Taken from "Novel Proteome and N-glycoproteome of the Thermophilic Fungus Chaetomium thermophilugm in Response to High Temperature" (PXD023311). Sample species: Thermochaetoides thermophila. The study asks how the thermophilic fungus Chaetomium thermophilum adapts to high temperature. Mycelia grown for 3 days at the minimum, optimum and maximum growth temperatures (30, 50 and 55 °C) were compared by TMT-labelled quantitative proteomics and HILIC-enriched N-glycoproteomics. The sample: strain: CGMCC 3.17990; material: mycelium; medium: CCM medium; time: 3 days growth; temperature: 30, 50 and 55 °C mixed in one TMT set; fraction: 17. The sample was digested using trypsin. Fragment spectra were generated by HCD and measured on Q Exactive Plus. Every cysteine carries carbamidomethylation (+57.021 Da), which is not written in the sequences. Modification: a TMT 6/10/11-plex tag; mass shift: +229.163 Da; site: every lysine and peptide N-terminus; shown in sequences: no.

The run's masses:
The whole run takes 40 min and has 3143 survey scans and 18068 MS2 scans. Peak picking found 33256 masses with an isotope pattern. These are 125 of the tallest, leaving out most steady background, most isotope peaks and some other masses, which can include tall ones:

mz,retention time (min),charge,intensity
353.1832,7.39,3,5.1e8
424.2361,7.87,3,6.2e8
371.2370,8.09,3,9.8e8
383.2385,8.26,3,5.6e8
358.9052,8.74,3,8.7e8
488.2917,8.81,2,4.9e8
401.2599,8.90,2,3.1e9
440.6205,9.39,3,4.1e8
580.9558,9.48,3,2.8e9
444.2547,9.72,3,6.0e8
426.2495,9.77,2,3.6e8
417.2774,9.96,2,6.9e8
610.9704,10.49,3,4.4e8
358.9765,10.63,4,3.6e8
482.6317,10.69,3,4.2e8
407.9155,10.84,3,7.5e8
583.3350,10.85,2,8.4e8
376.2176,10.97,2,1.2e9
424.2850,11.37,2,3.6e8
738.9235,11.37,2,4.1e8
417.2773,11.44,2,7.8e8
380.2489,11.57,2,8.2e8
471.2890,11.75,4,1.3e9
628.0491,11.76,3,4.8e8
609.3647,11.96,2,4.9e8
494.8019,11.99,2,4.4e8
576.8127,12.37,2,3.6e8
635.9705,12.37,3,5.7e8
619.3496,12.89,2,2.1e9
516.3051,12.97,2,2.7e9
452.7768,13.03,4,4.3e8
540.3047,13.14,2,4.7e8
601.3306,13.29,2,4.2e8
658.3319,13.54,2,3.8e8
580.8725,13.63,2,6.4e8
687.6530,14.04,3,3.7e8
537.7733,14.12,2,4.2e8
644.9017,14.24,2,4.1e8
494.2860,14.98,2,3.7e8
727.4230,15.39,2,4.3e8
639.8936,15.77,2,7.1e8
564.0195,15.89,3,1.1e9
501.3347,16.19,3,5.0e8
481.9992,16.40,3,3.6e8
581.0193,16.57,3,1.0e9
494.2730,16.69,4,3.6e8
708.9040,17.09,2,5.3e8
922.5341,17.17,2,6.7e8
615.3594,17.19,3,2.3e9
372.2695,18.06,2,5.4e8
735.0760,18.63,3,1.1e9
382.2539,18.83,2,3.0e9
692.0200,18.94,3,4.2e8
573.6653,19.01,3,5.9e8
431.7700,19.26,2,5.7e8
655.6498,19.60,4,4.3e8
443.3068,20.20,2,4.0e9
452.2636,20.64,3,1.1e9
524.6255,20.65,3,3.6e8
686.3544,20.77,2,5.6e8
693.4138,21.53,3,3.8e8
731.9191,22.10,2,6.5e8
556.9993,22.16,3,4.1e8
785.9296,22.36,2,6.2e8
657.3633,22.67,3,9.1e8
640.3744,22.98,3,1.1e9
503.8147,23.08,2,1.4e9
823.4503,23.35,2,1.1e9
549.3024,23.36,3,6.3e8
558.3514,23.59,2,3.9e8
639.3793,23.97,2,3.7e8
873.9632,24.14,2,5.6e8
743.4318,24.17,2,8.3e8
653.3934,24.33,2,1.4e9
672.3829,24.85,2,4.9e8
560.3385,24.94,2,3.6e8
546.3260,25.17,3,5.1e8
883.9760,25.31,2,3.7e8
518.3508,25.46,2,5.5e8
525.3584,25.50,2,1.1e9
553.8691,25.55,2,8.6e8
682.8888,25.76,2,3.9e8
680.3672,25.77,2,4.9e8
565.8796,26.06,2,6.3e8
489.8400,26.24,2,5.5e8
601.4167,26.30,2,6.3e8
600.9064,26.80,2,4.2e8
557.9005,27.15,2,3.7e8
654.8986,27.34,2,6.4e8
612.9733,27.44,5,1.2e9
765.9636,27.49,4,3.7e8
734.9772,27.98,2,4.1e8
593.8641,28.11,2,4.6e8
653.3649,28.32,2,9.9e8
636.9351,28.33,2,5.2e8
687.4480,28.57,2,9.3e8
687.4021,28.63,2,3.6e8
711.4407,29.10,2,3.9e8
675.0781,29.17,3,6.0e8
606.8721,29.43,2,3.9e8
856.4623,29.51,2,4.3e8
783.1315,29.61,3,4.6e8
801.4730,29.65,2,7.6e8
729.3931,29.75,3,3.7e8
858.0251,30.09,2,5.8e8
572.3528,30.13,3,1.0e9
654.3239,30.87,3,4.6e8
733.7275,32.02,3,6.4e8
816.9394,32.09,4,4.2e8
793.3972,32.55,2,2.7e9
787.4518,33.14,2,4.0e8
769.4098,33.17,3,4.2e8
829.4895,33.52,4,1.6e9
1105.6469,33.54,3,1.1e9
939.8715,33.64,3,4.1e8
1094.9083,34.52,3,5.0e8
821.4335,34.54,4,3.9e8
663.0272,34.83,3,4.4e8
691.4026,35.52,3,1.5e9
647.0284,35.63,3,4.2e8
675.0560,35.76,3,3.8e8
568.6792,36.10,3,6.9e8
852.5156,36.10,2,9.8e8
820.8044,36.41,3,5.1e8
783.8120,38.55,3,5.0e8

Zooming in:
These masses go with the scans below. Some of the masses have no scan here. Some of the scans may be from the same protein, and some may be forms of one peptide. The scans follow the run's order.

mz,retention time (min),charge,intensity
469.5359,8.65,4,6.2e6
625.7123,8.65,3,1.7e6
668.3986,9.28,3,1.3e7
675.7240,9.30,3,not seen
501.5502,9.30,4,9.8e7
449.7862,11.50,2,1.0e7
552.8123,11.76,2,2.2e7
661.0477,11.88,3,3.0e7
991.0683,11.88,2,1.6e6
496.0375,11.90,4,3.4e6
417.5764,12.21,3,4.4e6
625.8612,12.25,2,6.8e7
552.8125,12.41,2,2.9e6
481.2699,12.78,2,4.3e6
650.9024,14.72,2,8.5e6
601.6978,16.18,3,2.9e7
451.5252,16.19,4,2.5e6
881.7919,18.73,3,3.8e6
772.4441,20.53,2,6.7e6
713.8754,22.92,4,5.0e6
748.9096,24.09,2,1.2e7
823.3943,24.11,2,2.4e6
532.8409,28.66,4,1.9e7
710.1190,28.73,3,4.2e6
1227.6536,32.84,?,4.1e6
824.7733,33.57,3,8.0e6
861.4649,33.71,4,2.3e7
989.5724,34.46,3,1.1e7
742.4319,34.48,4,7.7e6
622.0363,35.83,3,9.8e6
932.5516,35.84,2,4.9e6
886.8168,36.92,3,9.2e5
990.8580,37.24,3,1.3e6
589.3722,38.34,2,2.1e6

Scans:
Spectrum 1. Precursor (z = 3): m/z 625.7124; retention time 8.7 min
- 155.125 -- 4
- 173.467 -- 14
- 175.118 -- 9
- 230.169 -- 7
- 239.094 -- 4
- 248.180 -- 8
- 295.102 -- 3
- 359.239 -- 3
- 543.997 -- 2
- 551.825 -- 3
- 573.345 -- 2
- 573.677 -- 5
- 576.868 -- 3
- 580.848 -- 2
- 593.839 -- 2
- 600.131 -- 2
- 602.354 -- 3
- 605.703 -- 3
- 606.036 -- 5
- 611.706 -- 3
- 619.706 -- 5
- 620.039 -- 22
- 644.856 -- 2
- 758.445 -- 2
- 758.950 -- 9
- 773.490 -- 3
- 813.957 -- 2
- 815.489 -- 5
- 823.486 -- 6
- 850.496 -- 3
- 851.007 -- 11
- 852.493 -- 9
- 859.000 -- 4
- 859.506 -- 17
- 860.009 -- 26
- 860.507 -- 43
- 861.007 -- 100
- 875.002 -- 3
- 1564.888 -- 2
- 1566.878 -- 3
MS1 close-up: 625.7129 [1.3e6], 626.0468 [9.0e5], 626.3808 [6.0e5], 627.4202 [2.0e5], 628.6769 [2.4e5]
Candidates, best first:
#1 KGEQEKEIAR (99%)
From: Band 7 domain-containing protein (CTHT_0019930, G0S372, Chaetomium thermophilum)
What each peak is: 175.118 is y1, 359.239 is y3, 551.825 is y7(2+), 644.856 is y9(2+), 773.490 is b3, 758.950 is b7(2+), 815.489 is b8(2+), 851.007 is b9(2+), 619.706 is parent-18(3+), 620.039 is parent-17(3+), 230.169 is whole tag

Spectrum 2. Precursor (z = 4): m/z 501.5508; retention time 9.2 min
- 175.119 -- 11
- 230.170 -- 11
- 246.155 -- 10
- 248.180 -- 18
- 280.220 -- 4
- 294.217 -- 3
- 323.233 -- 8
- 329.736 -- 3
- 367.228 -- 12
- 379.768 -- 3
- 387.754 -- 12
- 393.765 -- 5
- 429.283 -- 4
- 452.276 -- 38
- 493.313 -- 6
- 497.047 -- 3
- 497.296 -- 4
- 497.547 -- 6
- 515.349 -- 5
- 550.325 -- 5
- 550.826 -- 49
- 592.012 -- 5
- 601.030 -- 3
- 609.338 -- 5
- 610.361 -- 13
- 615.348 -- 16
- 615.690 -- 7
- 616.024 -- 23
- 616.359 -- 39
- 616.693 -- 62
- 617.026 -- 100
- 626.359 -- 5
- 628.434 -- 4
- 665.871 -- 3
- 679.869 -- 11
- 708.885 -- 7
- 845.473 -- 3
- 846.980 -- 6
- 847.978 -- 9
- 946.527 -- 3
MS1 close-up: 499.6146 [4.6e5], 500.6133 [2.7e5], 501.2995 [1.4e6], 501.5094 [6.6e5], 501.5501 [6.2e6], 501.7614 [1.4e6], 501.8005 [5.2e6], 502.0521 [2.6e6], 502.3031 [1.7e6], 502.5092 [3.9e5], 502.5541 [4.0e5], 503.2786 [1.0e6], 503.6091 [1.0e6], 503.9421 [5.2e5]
Candidates, best first:
#1 KAQAQDEELKR (99%)
From: Band 7 domain-containing protein (CTHT_0019930, G0S372, Chaetomium thermophilum)
What each peak is: 175.119 is y1, 323.233 is y3(2+), 387.754 is y4(2+), 452.276 is y5(2+), 609.338 is y8(2+), 708.885 is y10(2+), 294.217 is b1(2+), 329.736 is b2(2+), 393.765 is b3(2+), 429.283 is b4(2+), 493.313 is b5(2+), 550.826 is b6(2+), 615.348 is b7(2+), 679.869 is b8(2+), 610.361 is b10(3+), 515.349 is y2-17, 628.434 is y3-17, 497.047 is parent-18(4+), 497.296 is parent-17(4+), 230.170 is whole tag, 497.547 is parent-17(4+) isotope

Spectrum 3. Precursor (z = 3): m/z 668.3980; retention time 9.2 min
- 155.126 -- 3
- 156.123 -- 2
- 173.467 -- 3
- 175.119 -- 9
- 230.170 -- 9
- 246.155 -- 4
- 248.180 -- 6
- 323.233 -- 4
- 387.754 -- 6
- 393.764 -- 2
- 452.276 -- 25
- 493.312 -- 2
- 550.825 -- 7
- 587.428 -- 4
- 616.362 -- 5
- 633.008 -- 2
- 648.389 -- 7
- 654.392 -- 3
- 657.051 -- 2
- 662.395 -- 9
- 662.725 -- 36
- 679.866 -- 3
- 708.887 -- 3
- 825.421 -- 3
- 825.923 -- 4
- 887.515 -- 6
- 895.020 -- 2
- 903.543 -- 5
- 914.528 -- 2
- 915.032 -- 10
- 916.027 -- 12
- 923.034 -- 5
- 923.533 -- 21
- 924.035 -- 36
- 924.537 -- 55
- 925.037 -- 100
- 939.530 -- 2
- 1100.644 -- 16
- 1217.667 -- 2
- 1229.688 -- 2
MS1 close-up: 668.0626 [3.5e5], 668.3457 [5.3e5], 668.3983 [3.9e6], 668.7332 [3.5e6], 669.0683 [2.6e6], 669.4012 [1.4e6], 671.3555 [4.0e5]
Same neutral mass as scan 2, in a different charge state and at about the same time. Recurring here: scan 2's b5(2+), b6(2+), b8(2+), y1, y3(2+), y4(2+), y5(2+) and y10(2+).
Candidates, best first:
#1 KAQAQDEELKR (99%)
From: Band 7 domain-containing protein (CTHT_0019930, G0S372, Chaetomium thermophilum)
What each peak is: 175.119 is y1, 323.233 is y3(2+), 387.754 is y4(2+), 903.543 is y5, 452.276 is y5(2+), 1217.667 is y8, 708.887 is y10(2+), 587.428 is b1, 393.764 is b3(2+), 493.312 is b5(2+), 1100.644 is b6, 550.825 is b6(2+), 1229.688 is b7, 679.866 is b8(2+), 915.032 is b10(2+), 662.395 is parent-18(3+), 662.725 is parent-17(3+), 230.170 is whole tag

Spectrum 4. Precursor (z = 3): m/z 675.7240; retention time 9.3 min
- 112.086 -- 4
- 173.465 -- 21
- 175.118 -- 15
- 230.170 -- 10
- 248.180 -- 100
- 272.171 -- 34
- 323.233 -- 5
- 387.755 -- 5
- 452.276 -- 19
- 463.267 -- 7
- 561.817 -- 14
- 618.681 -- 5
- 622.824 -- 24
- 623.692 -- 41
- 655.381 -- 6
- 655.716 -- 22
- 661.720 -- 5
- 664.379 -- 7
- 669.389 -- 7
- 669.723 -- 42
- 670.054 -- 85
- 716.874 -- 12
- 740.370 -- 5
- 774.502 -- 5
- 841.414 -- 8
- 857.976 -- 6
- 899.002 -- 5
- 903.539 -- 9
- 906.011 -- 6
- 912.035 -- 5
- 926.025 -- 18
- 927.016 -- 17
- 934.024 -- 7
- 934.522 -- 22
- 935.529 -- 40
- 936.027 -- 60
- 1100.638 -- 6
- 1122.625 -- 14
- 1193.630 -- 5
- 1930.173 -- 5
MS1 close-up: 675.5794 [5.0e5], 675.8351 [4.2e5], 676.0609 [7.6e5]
Candidates, best first:
#1 KAQAQDEELKR with a sodium ion in place of a proton (+21.982 Da) (unlocalised) (40%)
From: Band 7 domain-containing protein (CTHT_0019930, G0S372, Chaetomium thermophilum), if the peptide is right
What each peak is: 175.118 is y1, 323.233 is y3(2+), 774.502 is y4, 387.755 is y4(2+), 903.539 is y5, 452.276 is y5(2+), 1122.625 is b6, 561.817 is b6(2+), 926.025 is b10(2+), 669.723 is parent-18(3+), 670.054 is parent-17(3+), 112.086 is imm(R-17), 230.170 is whole tag

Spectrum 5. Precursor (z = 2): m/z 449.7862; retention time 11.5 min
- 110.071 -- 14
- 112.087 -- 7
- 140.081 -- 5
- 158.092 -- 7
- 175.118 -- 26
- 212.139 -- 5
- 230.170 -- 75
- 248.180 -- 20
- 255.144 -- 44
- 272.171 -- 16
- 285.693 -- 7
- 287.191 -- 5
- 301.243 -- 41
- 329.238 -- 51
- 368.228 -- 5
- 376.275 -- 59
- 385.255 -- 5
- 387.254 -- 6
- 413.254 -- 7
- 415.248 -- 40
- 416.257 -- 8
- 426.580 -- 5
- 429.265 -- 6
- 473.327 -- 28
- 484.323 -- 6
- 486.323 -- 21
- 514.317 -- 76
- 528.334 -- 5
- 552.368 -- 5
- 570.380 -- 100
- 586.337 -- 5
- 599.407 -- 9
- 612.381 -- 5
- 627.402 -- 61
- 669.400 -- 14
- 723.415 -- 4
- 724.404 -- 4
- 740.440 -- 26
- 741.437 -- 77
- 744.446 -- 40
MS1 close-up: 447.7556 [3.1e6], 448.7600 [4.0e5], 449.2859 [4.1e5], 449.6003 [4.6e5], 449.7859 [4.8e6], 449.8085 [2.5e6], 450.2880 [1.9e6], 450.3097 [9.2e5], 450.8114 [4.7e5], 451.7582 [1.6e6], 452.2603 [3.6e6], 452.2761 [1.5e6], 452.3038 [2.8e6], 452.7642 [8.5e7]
Candidates, best first:
#1 AGIGVPR (35%)
From: Autophagy-related protein 101 (CTHT_0023220, G0S4R1, Chaetomium thermophilum), if the peptide is right
What each peak is: 175.118 is y1, 272.171 is y2, 528.334 is b4, 627.402 is b5, 158.092 is y1-17, 255.144 is y2-17, 599.407 is a5, 112.087 is imm(R-17), 230.170 is whole tag

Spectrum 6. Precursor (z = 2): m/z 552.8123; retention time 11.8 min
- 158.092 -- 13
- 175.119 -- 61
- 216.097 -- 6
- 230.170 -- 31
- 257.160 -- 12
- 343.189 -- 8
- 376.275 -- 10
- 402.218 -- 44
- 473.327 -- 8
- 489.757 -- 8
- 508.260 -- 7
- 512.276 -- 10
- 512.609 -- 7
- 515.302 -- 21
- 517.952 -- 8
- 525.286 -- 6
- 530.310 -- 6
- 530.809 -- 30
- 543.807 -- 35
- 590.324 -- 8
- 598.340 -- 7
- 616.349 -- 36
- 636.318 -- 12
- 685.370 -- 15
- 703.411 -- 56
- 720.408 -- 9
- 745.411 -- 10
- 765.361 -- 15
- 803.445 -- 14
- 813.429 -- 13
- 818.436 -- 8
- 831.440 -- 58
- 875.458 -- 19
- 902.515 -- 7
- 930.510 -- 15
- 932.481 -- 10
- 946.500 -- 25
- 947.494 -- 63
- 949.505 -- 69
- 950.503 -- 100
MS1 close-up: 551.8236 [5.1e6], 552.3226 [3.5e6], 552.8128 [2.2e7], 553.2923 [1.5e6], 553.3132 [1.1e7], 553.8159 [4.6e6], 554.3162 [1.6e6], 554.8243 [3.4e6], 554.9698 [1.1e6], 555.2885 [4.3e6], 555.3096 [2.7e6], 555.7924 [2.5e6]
Candidates, best first:
#1 GN[+0.9840]LTSQVR (99%)
From: Peptidyl-prolyl cis-trans isomerase (CTHT_0055370, G0SBZ8, Chaetomium thermophilum)
What each peak is: 175.119 is y1, 590.324 is y5, 703.411 is y6, 818.436 is y7, 402.218 is b2, 515.302 is b3, 616.349 is b4, 831.440 is b6, 930.510 is b7, 158.092 is y1-17, 257.160 is y2-17, 598.340 is b4-18, 685.370 is b5-18, 813.429 is b6-18, 803.445 is a6, 902.515 is a7, 543.807 is parent-18(2+), 216.097 is int SQ, 230.170 is whole tag

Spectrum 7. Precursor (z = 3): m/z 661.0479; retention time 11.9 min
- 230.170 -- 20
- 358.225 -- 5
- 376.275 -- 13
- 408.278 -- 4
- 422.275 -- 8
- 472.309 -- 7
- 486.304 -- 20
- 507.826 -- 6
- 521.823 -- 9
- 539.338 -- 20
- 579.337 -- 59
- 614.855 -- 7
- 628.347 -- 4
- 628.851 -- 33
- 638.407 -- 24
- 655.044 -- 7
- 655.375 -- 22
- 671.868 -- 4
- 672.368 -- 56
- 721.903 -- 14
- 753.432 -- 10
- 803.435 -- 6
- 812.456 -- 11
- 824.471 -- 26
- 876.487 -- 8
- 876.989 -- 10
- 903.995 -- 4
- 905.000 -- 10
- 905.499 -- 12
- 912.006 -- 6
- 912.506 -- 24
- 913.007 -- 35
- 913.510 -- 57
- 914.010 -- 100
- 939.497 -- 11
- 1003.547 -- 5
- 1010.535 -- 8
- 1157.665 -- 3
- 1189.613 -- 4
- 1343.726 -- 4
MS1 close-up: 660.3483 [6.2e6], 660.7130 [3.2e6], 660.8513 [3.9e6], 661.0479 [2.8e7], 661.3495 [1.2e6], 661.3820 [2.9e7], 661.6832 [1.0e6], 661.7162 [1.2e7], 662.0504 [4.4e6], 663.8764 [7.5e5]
Candidates, best first:
#1 QKQQADADVYK (99%)
From: Band 7 domain-containing protein (CTHT_0019930, G0S372, Chaetomium thermophilum)
What each peak is: 376.275 is y1, 539.338 is y2, 638.407 is y3, 753.432 is y4, 824.471 is y5, 939.497 is y6, 1010.535 is y7, 812.456 is y10(2+), 358.225 is b1, 422.275 is b3(2+), 486.304 is b4(2+), 521.823 is b5(2+), 1157.665 is b6, 579.337 is b6(2+), 614.855 is b7(2+), 1343.726 is b8, 672.368 is b8(2+), 721.903 is b9(2+), 803.435 is b10(2+), 655.044 is parent-18(3+), 655.375 is parent-17(3+), 230.170 is whole tag

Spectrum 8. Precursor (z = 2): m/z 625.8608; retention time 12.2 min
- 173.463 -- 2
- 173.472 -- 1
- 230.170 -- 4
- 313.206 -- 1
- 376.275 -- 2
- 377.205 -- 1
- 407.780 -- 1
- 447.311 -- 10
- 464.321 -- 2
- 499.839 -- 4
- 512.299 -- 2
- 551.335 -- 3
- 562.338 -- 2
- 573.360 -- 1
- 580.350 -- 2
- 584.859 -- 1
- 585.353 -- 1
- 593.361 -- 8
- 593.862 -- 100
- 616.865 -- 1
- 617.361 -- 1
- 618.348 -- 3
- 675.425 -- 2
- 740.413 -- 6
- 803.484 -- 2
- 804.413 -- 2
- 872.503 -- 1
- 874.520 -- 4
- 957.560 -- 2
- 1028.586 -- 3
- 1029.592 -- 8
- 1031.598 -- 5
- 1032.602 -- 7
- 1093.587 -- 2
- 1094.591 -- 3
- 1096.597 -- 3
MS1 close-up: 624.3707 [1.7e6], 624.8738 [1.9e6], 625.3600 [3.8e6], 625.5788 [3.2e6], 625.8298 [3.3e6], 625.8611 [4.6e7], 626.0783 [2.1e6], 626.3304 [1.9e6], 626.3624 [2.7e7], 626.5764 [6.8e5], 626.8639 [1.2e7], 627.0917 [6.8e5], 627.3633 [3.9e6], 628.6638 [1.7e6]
Candidates, best first:
#1 M[+15.9949]AQLDAK (90%)
From: Lactose permease-like protein (CTHT_0055680, G0SC27, Chaetomium thermophilum)
What each peak is: 376.275 is y1, 447.311 is y2, 562.338 is y3, 675.425 is y4, 803.484 is y5, 874.520 is y6, 377.205 is b1, 804.413 is b5, 512.299 is b3-64, 740.413 is b5-64, 593.862 is parent-64(2+), 616.865 is parent-18(2+), 230.170 is whole tag, 617.361 is parent-18(2+) isotope

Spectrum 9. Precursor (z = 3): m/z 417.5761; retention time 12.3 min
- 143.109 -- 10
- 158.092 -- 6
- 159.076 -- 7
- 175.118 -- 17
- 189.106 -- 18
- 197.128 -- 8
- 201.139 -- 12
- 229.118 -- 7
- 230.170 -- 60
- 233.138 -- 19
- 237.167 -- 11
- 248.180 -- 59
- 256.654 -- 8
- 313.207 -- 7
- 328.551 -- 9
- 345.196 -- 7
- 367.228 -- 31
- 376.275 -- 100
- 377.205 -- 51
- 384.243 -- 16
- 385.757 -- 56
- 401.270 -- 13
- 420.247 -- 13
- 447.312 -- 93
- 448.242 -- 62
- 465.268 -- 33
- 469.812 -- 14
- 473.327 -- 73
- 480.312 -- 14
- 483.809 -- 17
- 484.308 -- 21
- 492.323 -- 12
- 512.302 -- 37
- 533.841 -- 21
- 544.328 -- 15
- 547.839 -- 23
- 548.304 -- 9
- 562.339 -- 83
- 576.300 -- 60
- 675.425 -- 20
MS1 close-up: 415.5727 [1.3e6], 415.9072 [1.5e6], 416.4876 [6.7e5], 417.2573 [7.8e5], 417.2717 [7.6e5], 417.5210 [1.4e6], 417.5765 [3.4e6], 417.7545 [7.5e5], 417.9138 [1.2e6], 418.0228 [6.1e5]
Same neutral mass as scan 8, at another charge and at about the same time. Shared peaks include that scan's b1, y1, y2, y3 and y4.
Candidates, best first:
#1 M[+15.9949]AQLDAK (99%)
From: Lactose permease-like protein (CTHT_0055680, G0SC27, Chaetomium thermophilum)
What each peak is: 376.275 is y1, 447.312 is y2, 562.339 is y3, 675.425 is y4, 377.205 is b1, 448.242 is b2, 576.300 is b3, 544.328 is y3-18, 384.243 is b2-64, 512.302 is b3-64, 420.247 is a2, 548.304 is a3, 229.118 is int LD, 230.170 is whole tag

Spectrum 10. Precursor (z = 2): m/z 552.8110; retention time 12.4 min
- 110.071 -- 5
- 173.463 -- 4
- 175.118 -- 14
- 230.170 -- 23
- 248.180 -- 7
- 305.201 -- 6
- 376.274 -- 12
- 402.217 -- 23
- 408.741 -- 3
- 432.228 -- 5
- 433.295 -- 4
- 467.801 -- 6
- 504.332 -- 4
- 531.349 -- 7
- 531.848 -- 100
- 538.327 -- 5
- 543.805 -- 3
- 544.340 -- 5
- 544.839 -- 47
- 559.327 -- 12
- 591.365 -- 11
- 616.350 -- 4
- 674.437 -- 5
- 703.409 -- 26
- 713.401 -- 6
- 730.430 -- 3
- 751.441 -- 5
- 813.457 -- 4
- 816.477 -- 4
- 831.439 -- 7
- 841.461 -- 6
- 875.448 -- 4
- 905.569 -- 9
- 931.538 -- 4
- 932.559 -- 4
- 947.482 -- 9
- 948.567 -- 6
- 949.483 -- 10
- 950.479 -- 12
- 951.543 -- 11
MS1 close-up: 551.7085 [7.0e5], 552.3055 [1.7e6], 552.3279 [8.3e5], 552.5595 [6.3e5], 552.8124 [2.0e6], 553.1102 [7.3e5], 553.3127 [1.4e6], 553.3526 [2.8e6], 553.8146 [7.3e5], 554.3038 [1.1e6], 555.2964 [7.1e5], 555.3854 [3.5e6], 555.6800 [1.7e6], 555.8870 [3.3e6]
Same precursor as scan 6. Shared peaks include that scan's b2, b4, b6, y1 and y6.
Candidates, best first:
#1 GN[+0.9840]LTSQVR (98%)
From: Peptidyl-prolyl cis-trans isomerase (CTHT_0055370, G0SBZ8, Chaetomium thermophilum)
What each peak is: 175.118 is y1, 703.409 is y6, 402.217 is b2, 616.350 is b4, 831.439 is b6, 543.805 is parent-18(2+), 230.170 is whole tag

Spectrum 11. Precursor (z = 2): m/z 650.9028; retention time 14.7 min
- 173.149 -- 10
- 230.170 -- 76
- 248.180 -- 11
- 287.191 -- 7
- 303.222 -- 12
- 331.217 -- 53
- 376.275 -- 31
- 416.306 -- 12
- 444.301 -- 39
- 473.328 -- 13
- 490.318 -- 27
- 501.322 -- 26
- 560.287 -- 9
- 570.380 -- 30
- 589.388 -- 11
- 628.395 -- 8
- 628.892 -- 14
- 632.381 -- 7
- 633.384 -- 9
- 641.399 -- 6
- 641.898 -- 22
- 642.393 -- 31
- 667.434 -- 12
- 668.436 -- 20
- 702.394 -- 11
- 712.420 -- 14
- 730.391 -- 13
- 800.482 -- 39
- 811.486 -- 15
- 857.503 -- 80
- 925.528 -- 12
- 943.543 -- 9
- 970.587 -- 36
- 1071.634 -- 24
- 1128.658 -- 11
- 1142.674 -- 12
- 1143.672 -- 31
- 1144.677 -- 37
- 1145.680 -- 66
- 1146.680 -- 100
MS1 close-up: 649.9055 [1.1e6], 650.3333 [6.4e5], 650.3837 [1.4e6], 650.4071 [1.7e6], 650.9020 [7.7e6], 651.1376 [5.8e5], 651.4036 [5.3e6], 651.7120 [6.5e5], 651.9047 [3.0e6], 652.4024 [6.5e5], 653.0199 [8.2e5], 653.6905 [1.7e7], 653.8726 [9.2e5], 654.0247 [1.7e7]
Candidates, best first:
#1 TIGPNVNK (99%)
From: Band 7 domain-containing protein (CTHT_0019930, G0S372, Chaetomium thermophilum)
What each peak is: 376.275 is y1, 490.318 is y2, 589.388 is y3, 800.482 is y5, 857.503 is y6, 970.587 is y7, 331.217 is b1, 444.301 is b2, 501.322 is b3, 712.420 is b5, 811.486 is b6, 925.528 is b7, 303.222 is a1, 416.306 is a2, 473.328 is a3, 641.898 is parent-18(2+), 642.393 is parent-17(2+), 230.170 is whole tag

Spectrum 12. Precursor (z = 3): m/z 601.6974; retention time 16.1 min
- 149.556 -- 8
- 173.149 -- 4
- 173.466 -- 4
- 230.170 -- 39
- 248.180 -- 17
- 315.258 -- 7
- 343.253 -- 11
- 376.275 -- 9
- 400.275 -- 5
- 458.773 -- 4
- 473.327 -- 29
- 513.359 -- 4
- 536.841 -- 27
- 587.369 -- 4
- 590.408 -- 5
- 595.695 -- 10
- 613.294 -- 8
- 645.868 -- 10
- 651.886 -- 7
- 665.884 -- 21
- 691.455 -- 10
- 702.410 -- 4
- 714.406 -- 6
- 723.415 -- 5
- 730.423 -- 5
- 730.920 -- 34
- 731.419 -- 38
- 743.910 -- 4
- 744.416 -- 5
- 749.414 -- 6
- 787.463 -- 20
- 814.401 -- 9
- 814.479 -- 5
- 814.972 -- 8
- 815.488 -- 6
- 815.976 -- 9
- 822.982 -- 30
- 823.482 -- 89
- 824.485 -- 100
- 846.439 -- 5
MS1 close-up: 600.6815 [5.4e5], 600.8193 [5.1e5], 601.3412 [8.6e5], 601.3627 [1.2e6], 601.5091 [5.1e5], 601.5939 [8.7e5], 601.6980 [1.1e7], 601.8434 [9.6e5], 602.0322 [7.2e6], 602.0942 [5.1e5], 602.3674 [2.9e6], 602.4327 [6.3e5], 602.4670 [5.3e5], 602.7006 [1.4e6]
Candidates, best first:
#1 IGISKDEEPK (99%)
From: Ser/thr protein phosphatase family-like protein (CTHT_0008110, G0RZY9, Chaetomium thermophilum)
What each peak is: 376.275 is y1, 473.327 is y2, 731.419 is y4, 846.439 is y5, 645.868 is y7(2+), 702.410 is y8(2+), 730.920 is y9(2+), 343.253 is b1, 400.275 is b2, 513.359 is b3, 536.841 is b6(2+), 665.884 is b8(2+), 714.406 is b9(2+), 315.258 is a1, 595.695 is parent-18(3+), 230.170 is whole tag

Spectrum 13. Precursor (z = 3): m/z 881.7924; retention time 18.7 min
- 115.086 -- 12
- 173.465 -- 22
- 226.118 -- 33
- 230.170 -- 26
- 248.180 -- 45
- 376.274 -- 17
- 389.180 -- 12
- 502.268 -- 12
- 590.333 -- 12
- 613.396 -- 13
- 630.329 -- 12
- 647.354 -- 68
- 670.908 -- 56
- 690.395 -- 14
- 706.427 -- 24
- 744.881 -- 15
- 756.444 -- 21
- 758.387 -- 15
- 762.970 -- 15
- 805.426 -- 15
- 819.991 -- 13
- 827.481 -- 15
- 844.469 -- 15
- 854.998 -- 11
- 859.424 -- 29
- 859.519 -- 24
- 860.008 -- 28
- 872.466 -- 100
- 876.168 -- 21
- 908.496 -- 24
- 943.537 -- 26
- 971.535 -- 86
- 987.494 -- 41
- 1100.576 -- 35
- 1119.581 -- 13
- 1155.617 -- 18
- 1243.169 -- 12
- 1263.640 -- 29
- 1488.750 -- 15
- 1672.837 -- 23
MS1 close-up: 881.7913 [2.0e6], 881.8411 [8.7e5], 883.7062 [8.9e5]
Candidates, best first:
#1 SVSSGPQVPSPQYLQTQQQQAR (99%)
From: RHO1 GDP-GTP exchange protein 1-like protein (CTHT_0008080, G0RZY6, Chaetomium thermophilum)
What each peak is: 502.268 is y4, 630.329 is y5, 758.387 is y6, 987.494 is y8, 1100.576 is y9, 1263.640 is y10, 1488.750 is y12, 744.881 is y12(2+), 1672.837 is y14, 590.333 is b4, 647.354 is b5, 872.466 is b7, 971.535 is b8, 1155.617 is b10, 844.469 is a7, 943.537 is a8, 226.118 is int PQ, 389.180 is int PQY, 230.170 is whole tag

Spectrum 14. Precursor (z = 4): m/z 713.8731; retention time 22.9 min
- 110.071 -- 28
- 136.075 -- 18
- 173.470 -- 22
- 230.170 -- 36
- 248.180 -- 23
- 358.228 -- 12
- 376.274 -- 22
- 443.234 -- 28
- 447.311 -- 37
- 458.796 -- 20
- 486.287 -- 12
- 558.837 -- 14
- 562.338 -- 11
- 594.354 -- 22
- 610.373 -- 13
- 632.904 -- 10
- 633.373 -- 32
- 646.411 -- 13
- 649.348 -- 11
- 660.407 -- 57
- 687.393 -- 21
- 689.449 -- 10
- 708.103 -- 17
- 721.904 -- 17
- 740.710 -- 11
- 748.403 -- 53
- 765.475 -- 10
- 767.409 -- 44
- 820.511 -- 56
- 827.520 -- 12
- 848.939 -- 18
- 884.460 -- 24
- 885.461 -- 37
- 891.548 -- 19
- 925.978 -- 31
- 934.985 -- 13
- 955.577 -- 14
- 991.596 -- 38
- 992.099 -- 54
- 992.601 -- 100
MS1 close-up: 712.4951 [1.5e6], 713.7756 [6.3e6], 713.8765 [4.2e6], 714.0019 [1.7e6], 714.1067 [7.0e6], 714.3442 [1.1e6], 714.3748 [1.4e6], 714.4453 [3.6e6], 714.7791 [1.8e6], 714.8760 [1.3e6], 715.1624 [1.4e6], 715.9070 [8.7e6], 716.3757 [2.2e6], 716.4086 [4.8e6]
Candidates, best first:
#1 TKLDAEAWCYATVHN[+0.9840]ADAK (99%)
From: Band 7 domain-containing protein (CTHT_0019930, G0S372, Chaetomium thermophilum)
What each peak is: 376.274 is y1, 447.311 is y2, 562.338 is y3, 633.373 is y4, 748.403 is y5, 885.461 is y6, 443.234 is y6(2+), 458.796 is b4(2+), 558.837 is b6(2+), 594.354 is b7(2+), 687.393 is b8(2+), 767.409 is b9(2+), 848.939 is b10(2+), 884.460 is b11(2+), 934.985 is b12(2+), 740.710 is b15(3+), 925.978 is b12-18(2+), 110.071 is imm(H), 136.075 is imm(Y), 230.170 is whole tag

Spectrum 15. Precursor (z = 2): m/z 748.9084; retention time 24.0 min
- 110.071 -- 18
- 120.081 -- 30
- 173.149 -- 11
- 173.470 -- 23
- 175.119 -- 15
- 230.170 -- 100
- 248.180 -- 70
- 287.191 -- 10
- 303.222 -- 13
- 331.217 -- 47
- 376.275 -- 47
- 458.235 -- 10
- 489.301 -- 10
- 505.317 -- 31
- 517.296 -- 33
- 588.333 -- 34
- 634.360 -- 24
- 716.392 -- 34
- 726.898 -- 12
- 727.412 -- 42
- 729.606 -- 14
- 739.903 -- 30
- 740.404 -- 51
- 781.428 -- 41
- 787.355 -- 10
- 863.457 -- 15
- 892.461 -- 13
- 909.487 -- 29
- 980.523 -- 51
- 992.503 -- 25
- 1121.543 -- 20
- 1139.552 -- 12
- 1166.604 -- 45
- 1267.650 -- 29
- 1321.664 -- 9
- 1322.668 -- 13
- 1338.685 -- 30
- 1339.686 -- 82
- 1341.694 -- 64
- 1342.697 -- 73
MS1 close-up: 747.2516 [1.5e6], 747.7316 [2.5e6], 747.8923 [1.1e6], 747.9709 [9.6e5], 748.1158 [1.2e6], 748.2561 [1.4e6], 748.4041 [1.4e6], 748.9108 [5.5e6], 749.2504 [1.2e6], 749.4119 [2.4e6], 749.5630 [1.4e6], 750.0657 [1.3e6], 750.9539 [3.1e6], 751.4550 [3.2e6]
Candidates, best first:
#1 TWAQFEEK (99%)
From: Bromo domain-containing protein (CTHT_0058510, G0SCV5, Chaetomium thermophilum)
What each peak is: 376.275 is y1, 505.317 is y2, 634.360 is y3, 781.428 is y4, 909.487 is y5, 980.523 is y6, 1166.604 is y7, 331.217 is b1, 517.296 is b2, 588.333 is b3, 716.392 is b4, 863.457 is b5, 992.503 is b6, 1121.543 is b7, 892.461 is y5-17, 303.222 is a1, 489.301 is a2, 739.903 is parent-18(2+), 740.404 is parent-17(2+), 120.081 is imm(F), 230.170 is whole tag

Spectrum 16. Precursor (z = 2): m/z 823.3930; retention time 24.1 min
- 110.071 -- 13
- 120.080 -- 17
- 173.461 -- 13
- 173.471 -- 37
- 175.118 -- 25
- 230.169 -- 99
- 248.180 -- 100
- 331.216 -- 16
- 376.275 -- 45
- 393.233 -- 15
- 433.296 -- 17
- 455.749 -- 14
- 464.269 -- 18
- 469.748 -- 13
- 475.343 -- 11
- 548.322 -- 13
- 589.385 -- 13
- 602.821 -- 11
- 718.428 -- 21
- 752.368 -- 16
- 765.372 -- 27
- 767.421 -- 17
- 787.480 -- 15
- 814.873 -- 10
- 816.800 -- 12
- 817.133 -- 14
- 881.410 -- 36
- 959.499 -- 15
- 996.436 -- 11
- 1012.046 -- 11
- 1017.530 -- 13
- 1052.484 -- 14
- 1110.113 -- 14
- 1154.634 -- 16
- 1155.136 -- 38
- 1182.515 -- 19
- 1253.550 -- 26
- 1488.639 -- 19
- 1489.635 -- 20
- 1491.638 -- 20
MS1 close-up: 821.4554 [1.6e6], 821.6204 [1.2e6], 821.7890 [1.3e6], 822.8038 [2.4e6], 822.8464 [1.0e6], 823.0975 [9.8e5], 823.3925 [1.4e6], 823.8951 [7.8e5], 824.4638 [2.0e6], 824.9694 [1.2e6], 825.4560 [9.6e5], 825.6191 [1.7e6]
Candidates, best first:
#1 YAWDESAFASNR (99%)
From: Ubiquitin interaction domain-containing protein (CTHT_0028720, G0S7T2, Chaetomium thermophilum)
What each peak is: 175.118 is y1, 752.368 is y7, 881.410 is y8, 996.436 is y9, 1182.515 is y10, 1253.550 is y11, 393.233 is b1, 464.269 is b2, 765.372 is b4, 1052.484 is b7, 814.873 is parent-17(2+), 120.080 is imm(F), 230.169 is whole tag

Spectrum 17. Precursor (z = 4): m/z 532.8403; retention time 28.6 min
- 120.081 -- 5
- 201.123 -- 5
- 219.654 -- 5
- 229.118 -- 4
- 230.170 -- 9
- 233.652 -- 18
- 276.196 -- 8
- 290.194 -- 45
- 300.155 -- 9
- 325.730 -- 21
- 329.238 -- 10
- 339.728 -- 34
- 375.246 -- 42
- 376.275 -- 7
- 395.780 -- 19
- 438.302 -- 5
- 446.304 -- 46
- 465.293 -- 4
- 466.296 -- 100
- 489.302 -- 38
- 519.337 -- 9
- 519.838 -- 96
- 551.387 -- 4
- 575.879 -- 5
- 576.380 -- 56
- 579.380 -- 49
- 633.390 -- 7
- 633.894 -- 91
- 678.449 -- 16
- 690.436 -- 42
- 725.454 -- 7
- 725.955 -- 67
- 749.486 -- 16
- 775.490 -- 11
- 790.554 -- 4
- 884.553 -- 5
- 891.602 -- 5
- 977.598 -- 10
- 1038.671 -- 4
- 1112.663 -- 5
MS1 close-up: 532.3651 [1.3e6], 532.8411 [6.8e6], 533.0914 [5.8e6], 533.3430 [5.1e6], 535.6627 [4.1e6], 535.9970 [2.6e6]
Candidates, best first:
#1 VHLVALDIFTGKK (99%)
From: Eukaryotic translation initiation factor 5A (CTHT_0029800, G0S8G5, Chaetomium thermophilum)
What each peak is: 376.275 is y1, 790.554 is y3, 395.780 is y3(2+), 891.602 is y4, 446.304 is y4(2+), 1038.671 is y5, 519.838 is y5(2+), 576.380 is y6(2+), 633.894 is y7(2+), 690.436 is y8(2+), 725.955 is y9(2+), 775.490 is y10(2+), 329.238 is b1, 466.296 is b2, 233.652 is b2(2+), 579.380 is b3, 290.194 is b3(2+), 678.449 is b4, 339.728 is b4(2+), 749.486 is b5, 375.246 is b5(2+), 977.598 is b7, 489.302 is b7(2+), 438.302 is a2, 551.387 is a3, 201.123 is int LD-28, 229.118 is int LD, 300.155 is int ALD, 120.081 is imm(F), 230.170 is whole tag

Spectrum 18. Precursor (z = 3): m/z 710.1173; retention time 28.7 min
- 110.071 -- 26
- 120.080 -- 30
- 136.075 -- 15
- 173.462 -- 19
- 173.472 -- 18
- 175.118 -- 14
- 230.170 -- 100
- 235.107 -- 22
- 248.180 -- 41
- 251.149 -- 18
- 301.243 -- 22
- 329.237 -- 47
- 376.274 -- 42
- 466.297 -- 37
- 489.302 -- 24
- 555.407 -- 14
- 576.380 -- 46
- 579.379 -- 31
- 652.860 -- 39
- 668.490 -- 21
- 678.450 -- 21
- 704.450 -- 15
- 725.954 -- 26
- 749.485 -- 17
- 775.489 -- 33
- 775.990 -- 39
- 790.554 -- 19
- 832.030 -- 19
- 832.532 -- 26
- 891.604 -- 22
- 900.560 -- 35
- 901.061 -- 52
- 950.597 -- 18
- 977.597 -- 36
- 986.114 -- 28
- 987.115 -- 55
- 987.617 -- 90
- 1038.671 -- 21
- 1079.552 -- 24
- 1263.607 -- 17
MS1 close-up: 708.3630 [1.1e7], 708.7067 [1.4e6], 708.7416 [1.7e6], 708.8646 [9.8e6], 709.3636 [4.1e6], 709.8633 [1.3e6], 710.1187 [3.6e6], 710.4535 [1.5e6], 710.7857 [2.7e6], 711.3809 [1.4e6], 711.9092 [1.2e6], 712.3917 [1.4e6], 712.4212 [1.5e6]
Same neutral mass as scan 17, at another charge and at about the same time. The peaks in common include scan 17's b7(2+), y1, y3, y4, y5, y6(2+), y9(2+) and y10(2+).
Candidates, best first:
#1 VHLVALDIFTGKK (99%)
From: Eukaryotic translation initiation factor 5A (CTHT_0029800, G0S8G5, Chaetomium thermophilum)
What each peak is: 376.274 is y1, 790.554 is y3, 891.604 is y4, 1038.671 is y5, 576.380 is y6(2+), 725.954 is y9(2+), 775.489 is y10(2+), 832.030 is y11(2+), 900.560 is y12(2+), 329.237 is b1, 466.297 is b2, 579.379 is b3, 678.450 is b4, 749.485 is b5, 977.597 is b7, 489.302 is b7(2+), 301.243 is a1, 704.450 is parent-17(3+), 251.149 is int HL, 110.071 is imm(H), 120.080 is imm(F), 230.170 is whole tag, 775.990 is y10(2+) isotope, 832.532 is y11(2+) isotope, 901.061 is y12(2+) isotope

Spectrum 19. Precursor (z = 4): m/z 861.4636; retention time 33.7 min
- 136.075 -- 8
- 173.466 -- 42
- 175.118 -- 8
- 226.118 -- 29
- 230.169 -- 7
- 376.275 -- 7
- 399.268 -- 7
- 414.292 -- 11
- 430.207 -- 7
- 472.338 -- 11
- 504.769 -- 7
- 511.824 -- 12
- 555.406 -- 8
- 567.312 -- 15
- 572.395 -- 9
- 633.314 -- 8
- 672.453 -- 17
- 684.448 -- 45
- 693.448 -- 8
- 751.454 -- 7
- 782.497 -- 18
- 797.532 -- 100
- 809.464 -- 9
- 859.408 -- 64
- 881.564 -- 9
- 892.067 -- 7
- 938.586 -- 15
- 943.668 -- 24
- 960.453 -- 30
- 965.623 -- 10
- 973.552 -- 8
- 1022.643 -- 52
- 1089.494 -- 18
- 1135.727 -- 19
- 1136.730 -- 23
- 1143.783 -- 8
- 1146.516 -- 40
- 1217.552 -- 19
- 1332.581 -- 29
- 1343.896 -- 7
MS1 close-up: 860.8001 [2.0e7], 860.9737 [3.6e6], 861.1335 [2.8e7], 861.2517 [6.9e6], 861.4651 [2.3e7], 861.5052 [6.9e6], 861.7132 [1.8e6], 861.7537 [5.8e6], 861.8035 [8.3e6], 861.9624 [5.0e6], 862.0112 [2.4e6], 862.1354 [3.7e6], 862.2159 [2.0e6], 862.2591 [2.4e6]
Candidates, best first:
#1 AAFDEGKDLLVTVQAAM[+15.9949]GEEAAIDFK (60%)
From: Eukaryotic translation initiation factor 5A (CTHT_0029800, G0S8G5, Chaetomium thermophilum), if the peptide is right
What each peak is: 376.275 is y1, 751.454 is y4, 809.464 is b11(2+), 973.552 is b14(2+), 567.312 is y8-18(2+), 230.169 is whole tag
Probable co-eluting peptide: IVIELPAGLIDAGETPEQCAVR (3+, m/z 860.80): 175.118 is y1, 555.406 is b3, 633.314 is y5, 684.448 is b4, 797.532 is b5, 859.408 is y7, 960.453 is y8, 965.623 is b7, 1022.643 is b8, 1089.494 is y9, 1135.727 is b9, 1146.516 is y10, 1217.552 is y11, 1332.581 is y12

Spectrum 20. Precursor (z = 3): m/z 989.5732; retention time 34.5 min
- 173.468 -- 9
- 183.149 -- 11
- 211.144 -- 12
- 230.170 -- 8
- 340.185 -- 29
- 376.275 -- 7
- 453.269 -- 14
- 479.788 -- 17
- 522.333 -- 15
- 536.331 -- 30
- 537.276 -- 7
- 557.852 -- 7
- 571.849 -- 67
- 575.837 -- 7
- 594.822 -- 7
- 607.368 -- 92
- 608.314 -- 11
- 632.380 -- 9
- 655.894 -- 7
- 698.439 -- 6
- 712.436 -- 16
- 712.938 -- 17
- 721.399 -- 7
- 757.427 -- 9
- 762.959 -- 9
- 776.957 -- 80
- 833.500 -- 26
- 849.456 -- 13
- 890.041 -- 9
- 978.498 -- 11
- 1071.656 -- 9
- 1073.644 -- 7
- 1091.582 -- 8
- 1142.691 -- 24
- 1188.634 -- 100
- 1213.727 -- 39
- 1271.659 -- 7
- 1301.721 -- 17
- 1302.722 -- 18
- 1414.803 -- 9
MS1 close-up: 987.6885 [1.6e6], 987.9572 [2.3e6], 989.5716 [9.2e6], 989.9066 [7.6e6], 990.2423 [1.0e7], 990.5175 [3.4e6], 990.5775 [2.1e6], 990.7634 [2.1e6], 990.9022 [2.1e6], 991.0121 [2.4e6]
Candidates, best first:
#1 KEQNLAAPLEILPLEQIAGFASR (99%)
From: ABM domain-containing protein (CTHT_0020870, G0S3F9, Chaetomium thermophilum)
What each peak is: 537.276 is y5, 608.314 is y6, 721.399 is y7, 849.456 is y8, 978.498 is y9, 1091.582 is y10, 1188.634 is y11, 594.822 is y11(2+), 1301.721 is y12, 1414.803 is y13, 479.788 is b4(2+), 1071.656 is b5, 536.331 is b5(2+), 1142.691 is b6, 571.849 is b6(2+), 1213.727 is b7, 607.368 is b7(2+), 655.894 is b8(2+), 712.436 is b9(2+), 776.957 is b10(2+), 833.500 is b11(2+), 890.041 is b12(2+), 183.149 is int PL-28, 211.144 is int PL, 340.185 is int PLE, 453.269 is int PLEI, 230.170 is whole tag, 712.938 is b9(2+) isotope, 1302.722 is y12 isotope

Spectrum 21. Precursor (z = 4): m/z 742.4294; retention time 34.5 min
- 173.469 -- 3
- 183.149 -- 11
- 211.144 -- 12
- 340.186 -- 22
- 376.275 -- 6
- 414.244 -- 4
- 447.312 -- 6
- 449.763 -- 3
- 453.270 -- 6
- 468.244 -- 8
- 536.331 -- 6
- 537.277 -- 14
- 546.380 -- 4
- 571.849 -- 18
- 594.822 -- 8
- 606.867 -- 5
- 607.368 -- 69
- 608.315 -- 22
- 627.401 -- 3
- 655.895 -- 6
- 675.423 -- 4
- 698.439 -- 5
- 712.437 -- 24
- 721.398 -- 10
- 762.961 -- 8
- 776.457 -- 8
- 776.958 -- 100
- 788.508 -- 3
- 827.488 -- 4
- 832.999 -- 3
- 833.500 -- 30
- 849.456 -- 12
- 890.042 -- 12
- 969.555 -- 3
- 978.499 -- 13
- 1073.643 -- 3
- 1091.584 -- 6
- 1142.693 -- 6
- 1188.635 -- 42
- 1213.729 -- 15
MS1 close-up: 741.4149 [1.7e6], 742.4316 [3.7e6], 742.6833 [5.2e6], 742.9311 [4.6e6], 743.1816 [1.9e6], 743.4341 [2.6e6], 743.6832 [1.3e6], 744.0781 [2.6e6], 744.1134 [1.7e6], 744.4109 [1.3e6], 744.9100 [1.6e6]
Same neutral mass as scan 20, in a different charge state and at about the same time. Shared peaks include scan 20's y5, y6, y7, y8, y9, y10, y11 and y11(2+).
Candidates, best first:
#1 KEQNLAAPLEILPLEQIAGFASR (99%)
From: ABM domain-containing protein (CTHT_0020870, G0S3F9, Chaetomium thermophilum)
What each peak is: 537.277 is y5, 608.315 is y6, 721.398 is y7, 849.456 is y8, 978.499 is y9, 1091.584 is y10, 1188.635 is y11, 594.822 is y11(2+), 536.331 is b5(2+), 1142.693 is b6, 571.849 is b6(2+), 1213.729 is b7, 607.368 is b7(2+), 655.895 is b8(2+), 712.437 is b9(2+), 776.958 is b10(2+), 833.500 is b11(2+), 890.042 is b12(2+), 183.149 is int PL-28, 211.144 is int PL, 340.186 is int PLE, 453.270 is int PLEI, 468.244 is int PLEQ

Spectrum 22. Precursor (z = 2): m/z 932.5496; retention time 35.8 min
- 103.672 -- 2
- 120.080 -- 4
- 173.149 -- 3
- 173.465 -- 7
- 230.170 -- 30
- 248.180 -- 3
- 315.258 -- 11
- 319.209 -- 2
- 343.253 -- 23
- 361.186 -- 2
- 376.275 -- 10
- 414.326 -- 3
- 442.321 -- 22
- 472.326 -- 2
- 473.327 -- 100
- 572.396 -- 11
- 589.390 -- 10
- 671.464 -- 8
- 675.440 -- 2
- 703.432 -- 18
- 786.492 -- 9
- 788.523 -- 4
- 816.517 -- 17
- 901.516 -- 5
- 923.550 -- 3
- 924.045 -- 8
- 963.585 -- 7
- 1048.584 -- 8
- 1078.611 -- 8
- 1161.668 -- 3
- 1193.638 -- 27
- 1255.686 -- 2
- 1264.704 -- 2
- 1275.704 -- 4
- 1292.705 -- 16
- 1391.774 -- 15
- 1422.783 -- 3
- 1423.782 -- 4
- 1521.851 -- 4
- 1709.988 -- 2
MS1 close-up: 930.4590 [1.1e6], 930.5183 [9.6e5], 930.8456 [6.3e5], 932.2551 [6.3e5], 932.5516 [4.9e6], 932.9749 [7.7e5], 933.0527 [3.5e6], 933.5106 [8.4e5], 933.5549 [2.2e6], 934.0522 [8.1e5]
Candidates, best first:
#1 IVFNLFDDVVPK (99%)
From: Peptidyl-prolyl cis-trans isomerase (CTHT_0055370, G0SBZ8, Chaetomium thermophilum)
What each peak is: 376.275 is y1, 473.327 is y2, 572.396 is y3, 671.464 is y4, 786.492 is y5, 901.516 is y6, 1048.584 is y7, 1161.668 is y8, 1275.704 is y9, 1422.783 is y10, 1521.851 is y11, 343.253 is b1, 442.321 is b2, 589.390 is b3, 703.432 is b4, 816.517 is b5, 963.585 is b6, 1078.611 is b7, 1193.638 is b8, 1292.705 is b9, 1391.774 is b10, 315.258 is a1, 414.326 is a2, 675.440 is a4, 788.523 is a5, 1264.704 is a9, 923.550 is parent-18(2+), 924.045 is parent-17(2+), 361.186 is int VFN, 120.080 is imm(F), 230.170 is whole tag, 1423.782 is y10 isotope

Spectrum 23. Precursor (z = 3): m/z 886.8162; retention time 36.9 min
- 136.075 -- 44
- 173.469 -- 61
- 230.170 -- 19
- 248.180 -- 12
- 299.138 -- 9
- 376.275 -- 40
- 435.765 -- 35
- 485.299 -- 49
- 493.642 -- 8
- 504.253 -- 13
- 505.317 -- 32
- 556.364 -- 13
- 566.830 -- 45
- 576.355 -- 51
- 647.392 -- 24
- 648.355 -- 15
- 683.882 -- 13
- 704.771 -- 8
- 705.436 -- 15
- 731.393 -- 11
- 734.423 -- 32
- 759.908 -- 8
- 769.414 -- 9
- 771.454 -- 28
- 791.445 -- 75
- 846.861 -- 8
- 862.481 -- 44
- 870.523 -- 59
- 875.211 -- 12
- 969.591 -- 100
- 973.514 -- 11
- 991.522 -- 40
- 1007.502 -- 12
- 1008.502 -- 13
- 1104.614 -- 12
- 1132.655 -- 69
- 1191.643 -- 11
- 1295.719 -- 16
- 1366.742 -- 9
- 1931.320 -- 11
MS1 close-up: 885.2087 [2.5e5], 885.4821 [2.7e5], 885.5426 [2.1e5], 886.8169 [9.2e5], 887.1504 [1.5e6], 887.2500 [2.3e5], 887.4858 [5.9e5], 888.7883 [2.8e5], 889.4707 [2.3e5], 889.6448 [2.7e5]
Candidates, best first:
#1 NLVSQVVYYATSLEAGSAAEK (99%)
From: Gal4-like Zn(II)2Cys6 binuclear cluster DNA-binding domain-containing protein (CTHT_0029190, G0S831, Chaetomium thermophilum)
What each peak is: 376.275 is y1, 505.317 is y2, 576.355 is y3, 647.392 is y4, 734.423 is y5, 791.445 is y6, 862.481 is y7, 991.522 is y8, 1104.614 is y9, 1191.643 is y10, 556.364 is b3, 771.454 is b5, 870.523 is b6, 969.591 is b7, 1132.655 is b8, 1295.719 is b9, 1366.742 is b10, 973.514 is y8-18, 136.075 is imm(Y), 230.170 is whole tag

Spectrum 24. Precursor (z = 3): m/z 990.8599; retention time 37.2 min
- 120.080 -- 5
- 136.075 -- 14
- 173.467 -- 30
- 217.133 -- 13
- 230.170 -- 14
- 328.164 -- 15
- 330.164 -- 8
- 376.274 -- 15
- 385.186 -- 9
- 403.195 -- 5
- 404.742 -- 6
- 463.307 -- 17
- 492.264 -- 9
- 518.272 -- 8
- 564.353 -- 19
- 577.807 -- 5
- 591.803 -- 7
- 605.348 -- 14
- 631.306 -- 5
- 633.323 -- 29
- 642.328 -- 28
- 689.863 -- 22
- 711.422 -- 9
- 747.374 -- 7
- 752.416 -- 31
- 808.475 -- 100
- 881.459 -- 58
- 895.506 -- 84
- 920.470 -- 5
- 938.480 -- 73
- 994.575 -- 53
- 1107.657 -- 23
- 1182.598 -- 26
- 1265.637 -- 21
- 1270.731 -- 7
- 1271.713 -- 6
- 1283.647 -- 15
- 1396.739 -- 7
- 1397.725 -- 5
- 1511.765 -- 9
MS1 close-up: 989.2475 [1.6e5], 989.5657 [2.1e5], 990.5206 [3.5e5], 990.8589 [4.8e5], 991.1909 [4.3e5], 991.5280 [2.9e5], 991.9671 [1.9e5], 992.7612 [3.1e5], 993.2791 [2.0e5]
Candidates, best first:
#1 FDIFEGPFTIDSTYIVSPFTSK isolated at M+1 (99%)
From: Ser/thr protein phosphatase family-like protein (CTHT_0008110, G0RZY9, Chaetomium thermophilum)
What each peak is: 376.274 is y1, 463.307 is y2, 564.353 is y3, 711.422 is y4, 808.475 is y5, 404.742 is y5(2+), 895.506 is y6, 994.575 is y7, 1107.657 is y8, 1270.731 is y9, 492.264 is b2, 605.348 is b3, 752.416 is b4, 881.459 is b5, 938.480 is b6, 1182.598 is b8, 1283.647 is b9, 1396.739 is b10, 1511.765 is b11, 920.470 is b6-18, 1265.637 is b9-18, 330.164 is int TID, 403.195 is int GPFT, 120.080 is imm(F), 136.075 is imm(Y), 230.170 is whole tag

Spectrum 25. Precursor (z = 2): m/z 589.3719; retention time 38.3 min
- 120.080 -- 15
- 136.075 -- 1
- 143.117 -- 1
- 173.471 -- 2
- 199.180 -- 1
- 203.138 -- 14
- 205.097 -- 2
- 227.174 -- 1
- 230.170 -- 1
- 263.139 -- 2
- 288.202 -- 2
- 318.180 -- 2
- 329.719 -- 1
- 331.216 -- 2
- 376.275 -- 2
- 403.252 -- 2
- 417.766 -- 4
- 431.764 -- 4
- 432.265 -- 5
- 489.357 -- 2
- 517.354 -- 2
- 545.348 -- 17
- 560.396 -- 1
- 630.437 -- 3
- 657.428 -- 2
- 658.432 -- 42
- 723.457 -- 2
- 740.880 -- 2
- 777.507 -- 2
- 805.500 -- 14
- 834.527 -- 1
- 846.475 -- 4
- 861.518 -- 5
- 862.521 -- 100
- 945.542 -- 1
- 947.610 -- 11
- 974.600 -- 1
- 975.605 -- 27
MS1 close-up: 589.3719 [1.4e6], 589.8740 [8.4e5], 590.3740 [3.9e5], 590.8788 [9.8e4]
Candidates, best first:
#1 TTLLFGLLA (99%)
From: Conserved oligomeric Golgi complex subunit 1 (CTHT_0025570, G0S605, Chaetomium thermophilum)
What each peak is: 203.138 is y2, 331.216 is b1, 432.265 is b2, 545.348 is b3, 658.432 is b4, 805.500 is b5, 862.521 is b6, 975.605 is b7, 517.354 is a3, 630.437 is a4, 777.507 is a5, 834.527 is a6, 947.610 is a7, 199.180 is int LL-28, 205.097 is int FG, 227.174 is int LL, 318.180 is int LFG, 120.080 is imm(F), 230.170 is whole tag

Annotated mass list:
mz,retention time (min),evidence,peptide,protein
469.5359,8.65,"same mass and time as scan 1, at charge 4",KGEQEKEIAR,Band 7 domain-containing protein (G0S372)
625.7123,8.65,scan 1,KGEQEKEIAR,Band 7 domain-containing protein (G0S372)
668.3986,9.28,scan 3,KAQAQDEELKR,Band 7 domain-containing protein (G0S372)
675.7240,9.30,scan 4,KAQAQDEELKR with a sodium ion in place of a proton (+21.982 Da) (unlocalised) (only a guess),"Band 7 domain-containing protein (G0S372), if the peptide is right"
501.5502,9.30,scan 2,KAQAQDEELKR,Band 7 domain-containing protein (G0S372)
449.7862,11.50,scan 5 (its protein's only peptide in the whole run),AGIGVPR (only a guess),"Autophagy-related protein 101 (G0S4R1), if the peptide is right (rests on one peptide)"
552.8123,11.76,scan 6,GN[+0.9840]LTSQVR,Peptidyl-prolyl cis-trans isomerase (G0SBZ8)
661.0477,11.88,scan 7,QKQQADADVYK,Band 7 domain-containing protein (G0S372)
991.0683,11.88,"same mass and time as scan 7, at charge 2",QKQQADADVYK,Band 7 domain-containing protein (G0S372)
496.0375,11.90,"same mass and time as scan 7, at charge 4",QKQQADADVYK,Band 7 domain-containing protein (G0S372)
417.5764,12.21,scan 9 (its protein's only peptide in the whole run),M[+15.9949]AQLDAK,Lactose permease-like protein (G0SC27) (rests on one peptide)
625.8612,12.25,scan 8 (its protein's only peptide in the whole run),M[+15.9949]AQLDAK,Lactose permease-like protein (G0SC27) (rests on one peptide)
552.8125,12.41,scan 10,GN[+0.9840]LTSQVR,Peptidyl-prolyl cis-trans isomerase (G0SBZ8)
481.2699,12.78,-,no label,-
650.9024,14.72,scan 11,TIGPNVNK,Band 7 domain-containing protein (G0S372)
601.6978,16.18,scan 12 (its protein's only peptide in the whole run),IGISKDEEPK,Ser/thr protein phosphatase family-like protein (G0RZY9) (rests on one peptide)
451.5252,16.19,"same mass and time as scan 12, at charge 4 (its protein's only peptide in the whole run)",IGISKDEEPK,Ser/thr protein phosphatase family-like protein (G0RZY9) (rests on one peptide)
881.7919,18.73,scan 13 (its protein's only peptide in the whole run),SVSSGPQVPSPQYLQTQQQQAR,RHO1 GDP-GTP exchange protein 1-like protein (G0RZY6) (rests on one peptide)
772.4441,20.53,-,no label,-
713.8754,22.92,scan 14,TKLDAEAWCYATVHN[+0.9840]ADAK,Band 7 domain-containing protein (G0S372)
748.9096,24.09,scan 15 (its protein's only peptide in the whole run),TWAQFEEK,Bromo domain-containing protein (G0SCV5) (rests on one peptide)
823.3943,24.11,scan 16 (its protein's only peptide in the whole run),YAWDESAFASNR,Ubiquitin interaction domain-containing protein (G0S7T2) (rests on one peptide)
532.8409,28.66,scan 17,VHLVALDIFTGKK,Eukaryotic translation initiation factor 5A (G0S8G5)
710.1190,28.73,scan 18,VHLVALDIFTGKK,Eukaryotic translation initiation factor 5A (G0S8G5)
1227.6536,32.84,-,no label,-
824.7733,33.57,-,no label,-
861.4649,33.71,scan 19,AAFDEGKDLLVTVQAAM[+15.9949]GEEAAIDFK (uncertain),"Eukaryotic translation initiation factor 5A (G0S8G5), if the peptide is right"
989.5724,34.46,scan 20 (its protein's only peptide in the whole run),KEQNLAAPLEILPLEQIAGFASR,ABM domain-containing protein (G0S3F9) (rests on one peptide)
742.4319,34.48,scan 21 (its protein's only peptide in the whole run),KEQNLAAPLEILPLEQIAGFASR,ABM domain-containing protein (G0S3F9) (rests on one peptide)
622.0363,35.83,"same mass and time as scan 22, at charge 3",IVFNLFDDVVPK,Peptidyl-prolyl cis-trans isomerase (G0SBZ8)
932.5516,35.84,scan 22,IVFNLFDDVVPK,Peptidyl-prolyl cis-trans isomerase (G0SBZ8)
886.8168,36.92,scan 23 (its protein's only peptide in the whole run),NLVSQVVYYATSLEAGSAAEK,Gal4-like Zn(II)2Cys6 binuclear cluster DNA-binding domain-containing protein (G0S831) (rests on one peptide)
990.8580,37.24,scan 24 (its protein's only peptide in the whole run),FDIFEGPFTIDSTYIVSPFTSK isolated at M+1,Ser/thr protein phosphatase family-like protein (G0RZY9) (rests on one peptide)
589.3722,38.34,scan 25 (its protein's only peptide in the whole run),TTLLFGLLA,Conserved oligomeric Golgi complex subunit 1 (G0S605) (rests on one peptide)

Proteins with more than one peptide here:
- Scans 1, 2, 3, 7, 11 and 14: 5 peptides of Band 7 domain-containing protein (CTHT_0019930, G0S372, Chaetomium thermophilum). These scans cover residues 69-76, 238-247, 302-312, 407-417 and 429-447 of its 582 residues. Scan 4 may belong here too.
- Scans 6, 10 and 22: 2 peptides of Peptidyl-prolyl cis-trans isomerase (CTHT_0055370, G0SBZ8, Chaetomium thermophilum). These scans cover residues 68-75 and 81-92 of its 230 residues.
- Scans 12 and 24: 2 peptides of Ser/thr protein phosphatase family-like protein (CTHT_0008110, G0RZY9, Chaetomium thermophilum). These scans cover residues 422-443 and 550-559 of its 622 residues.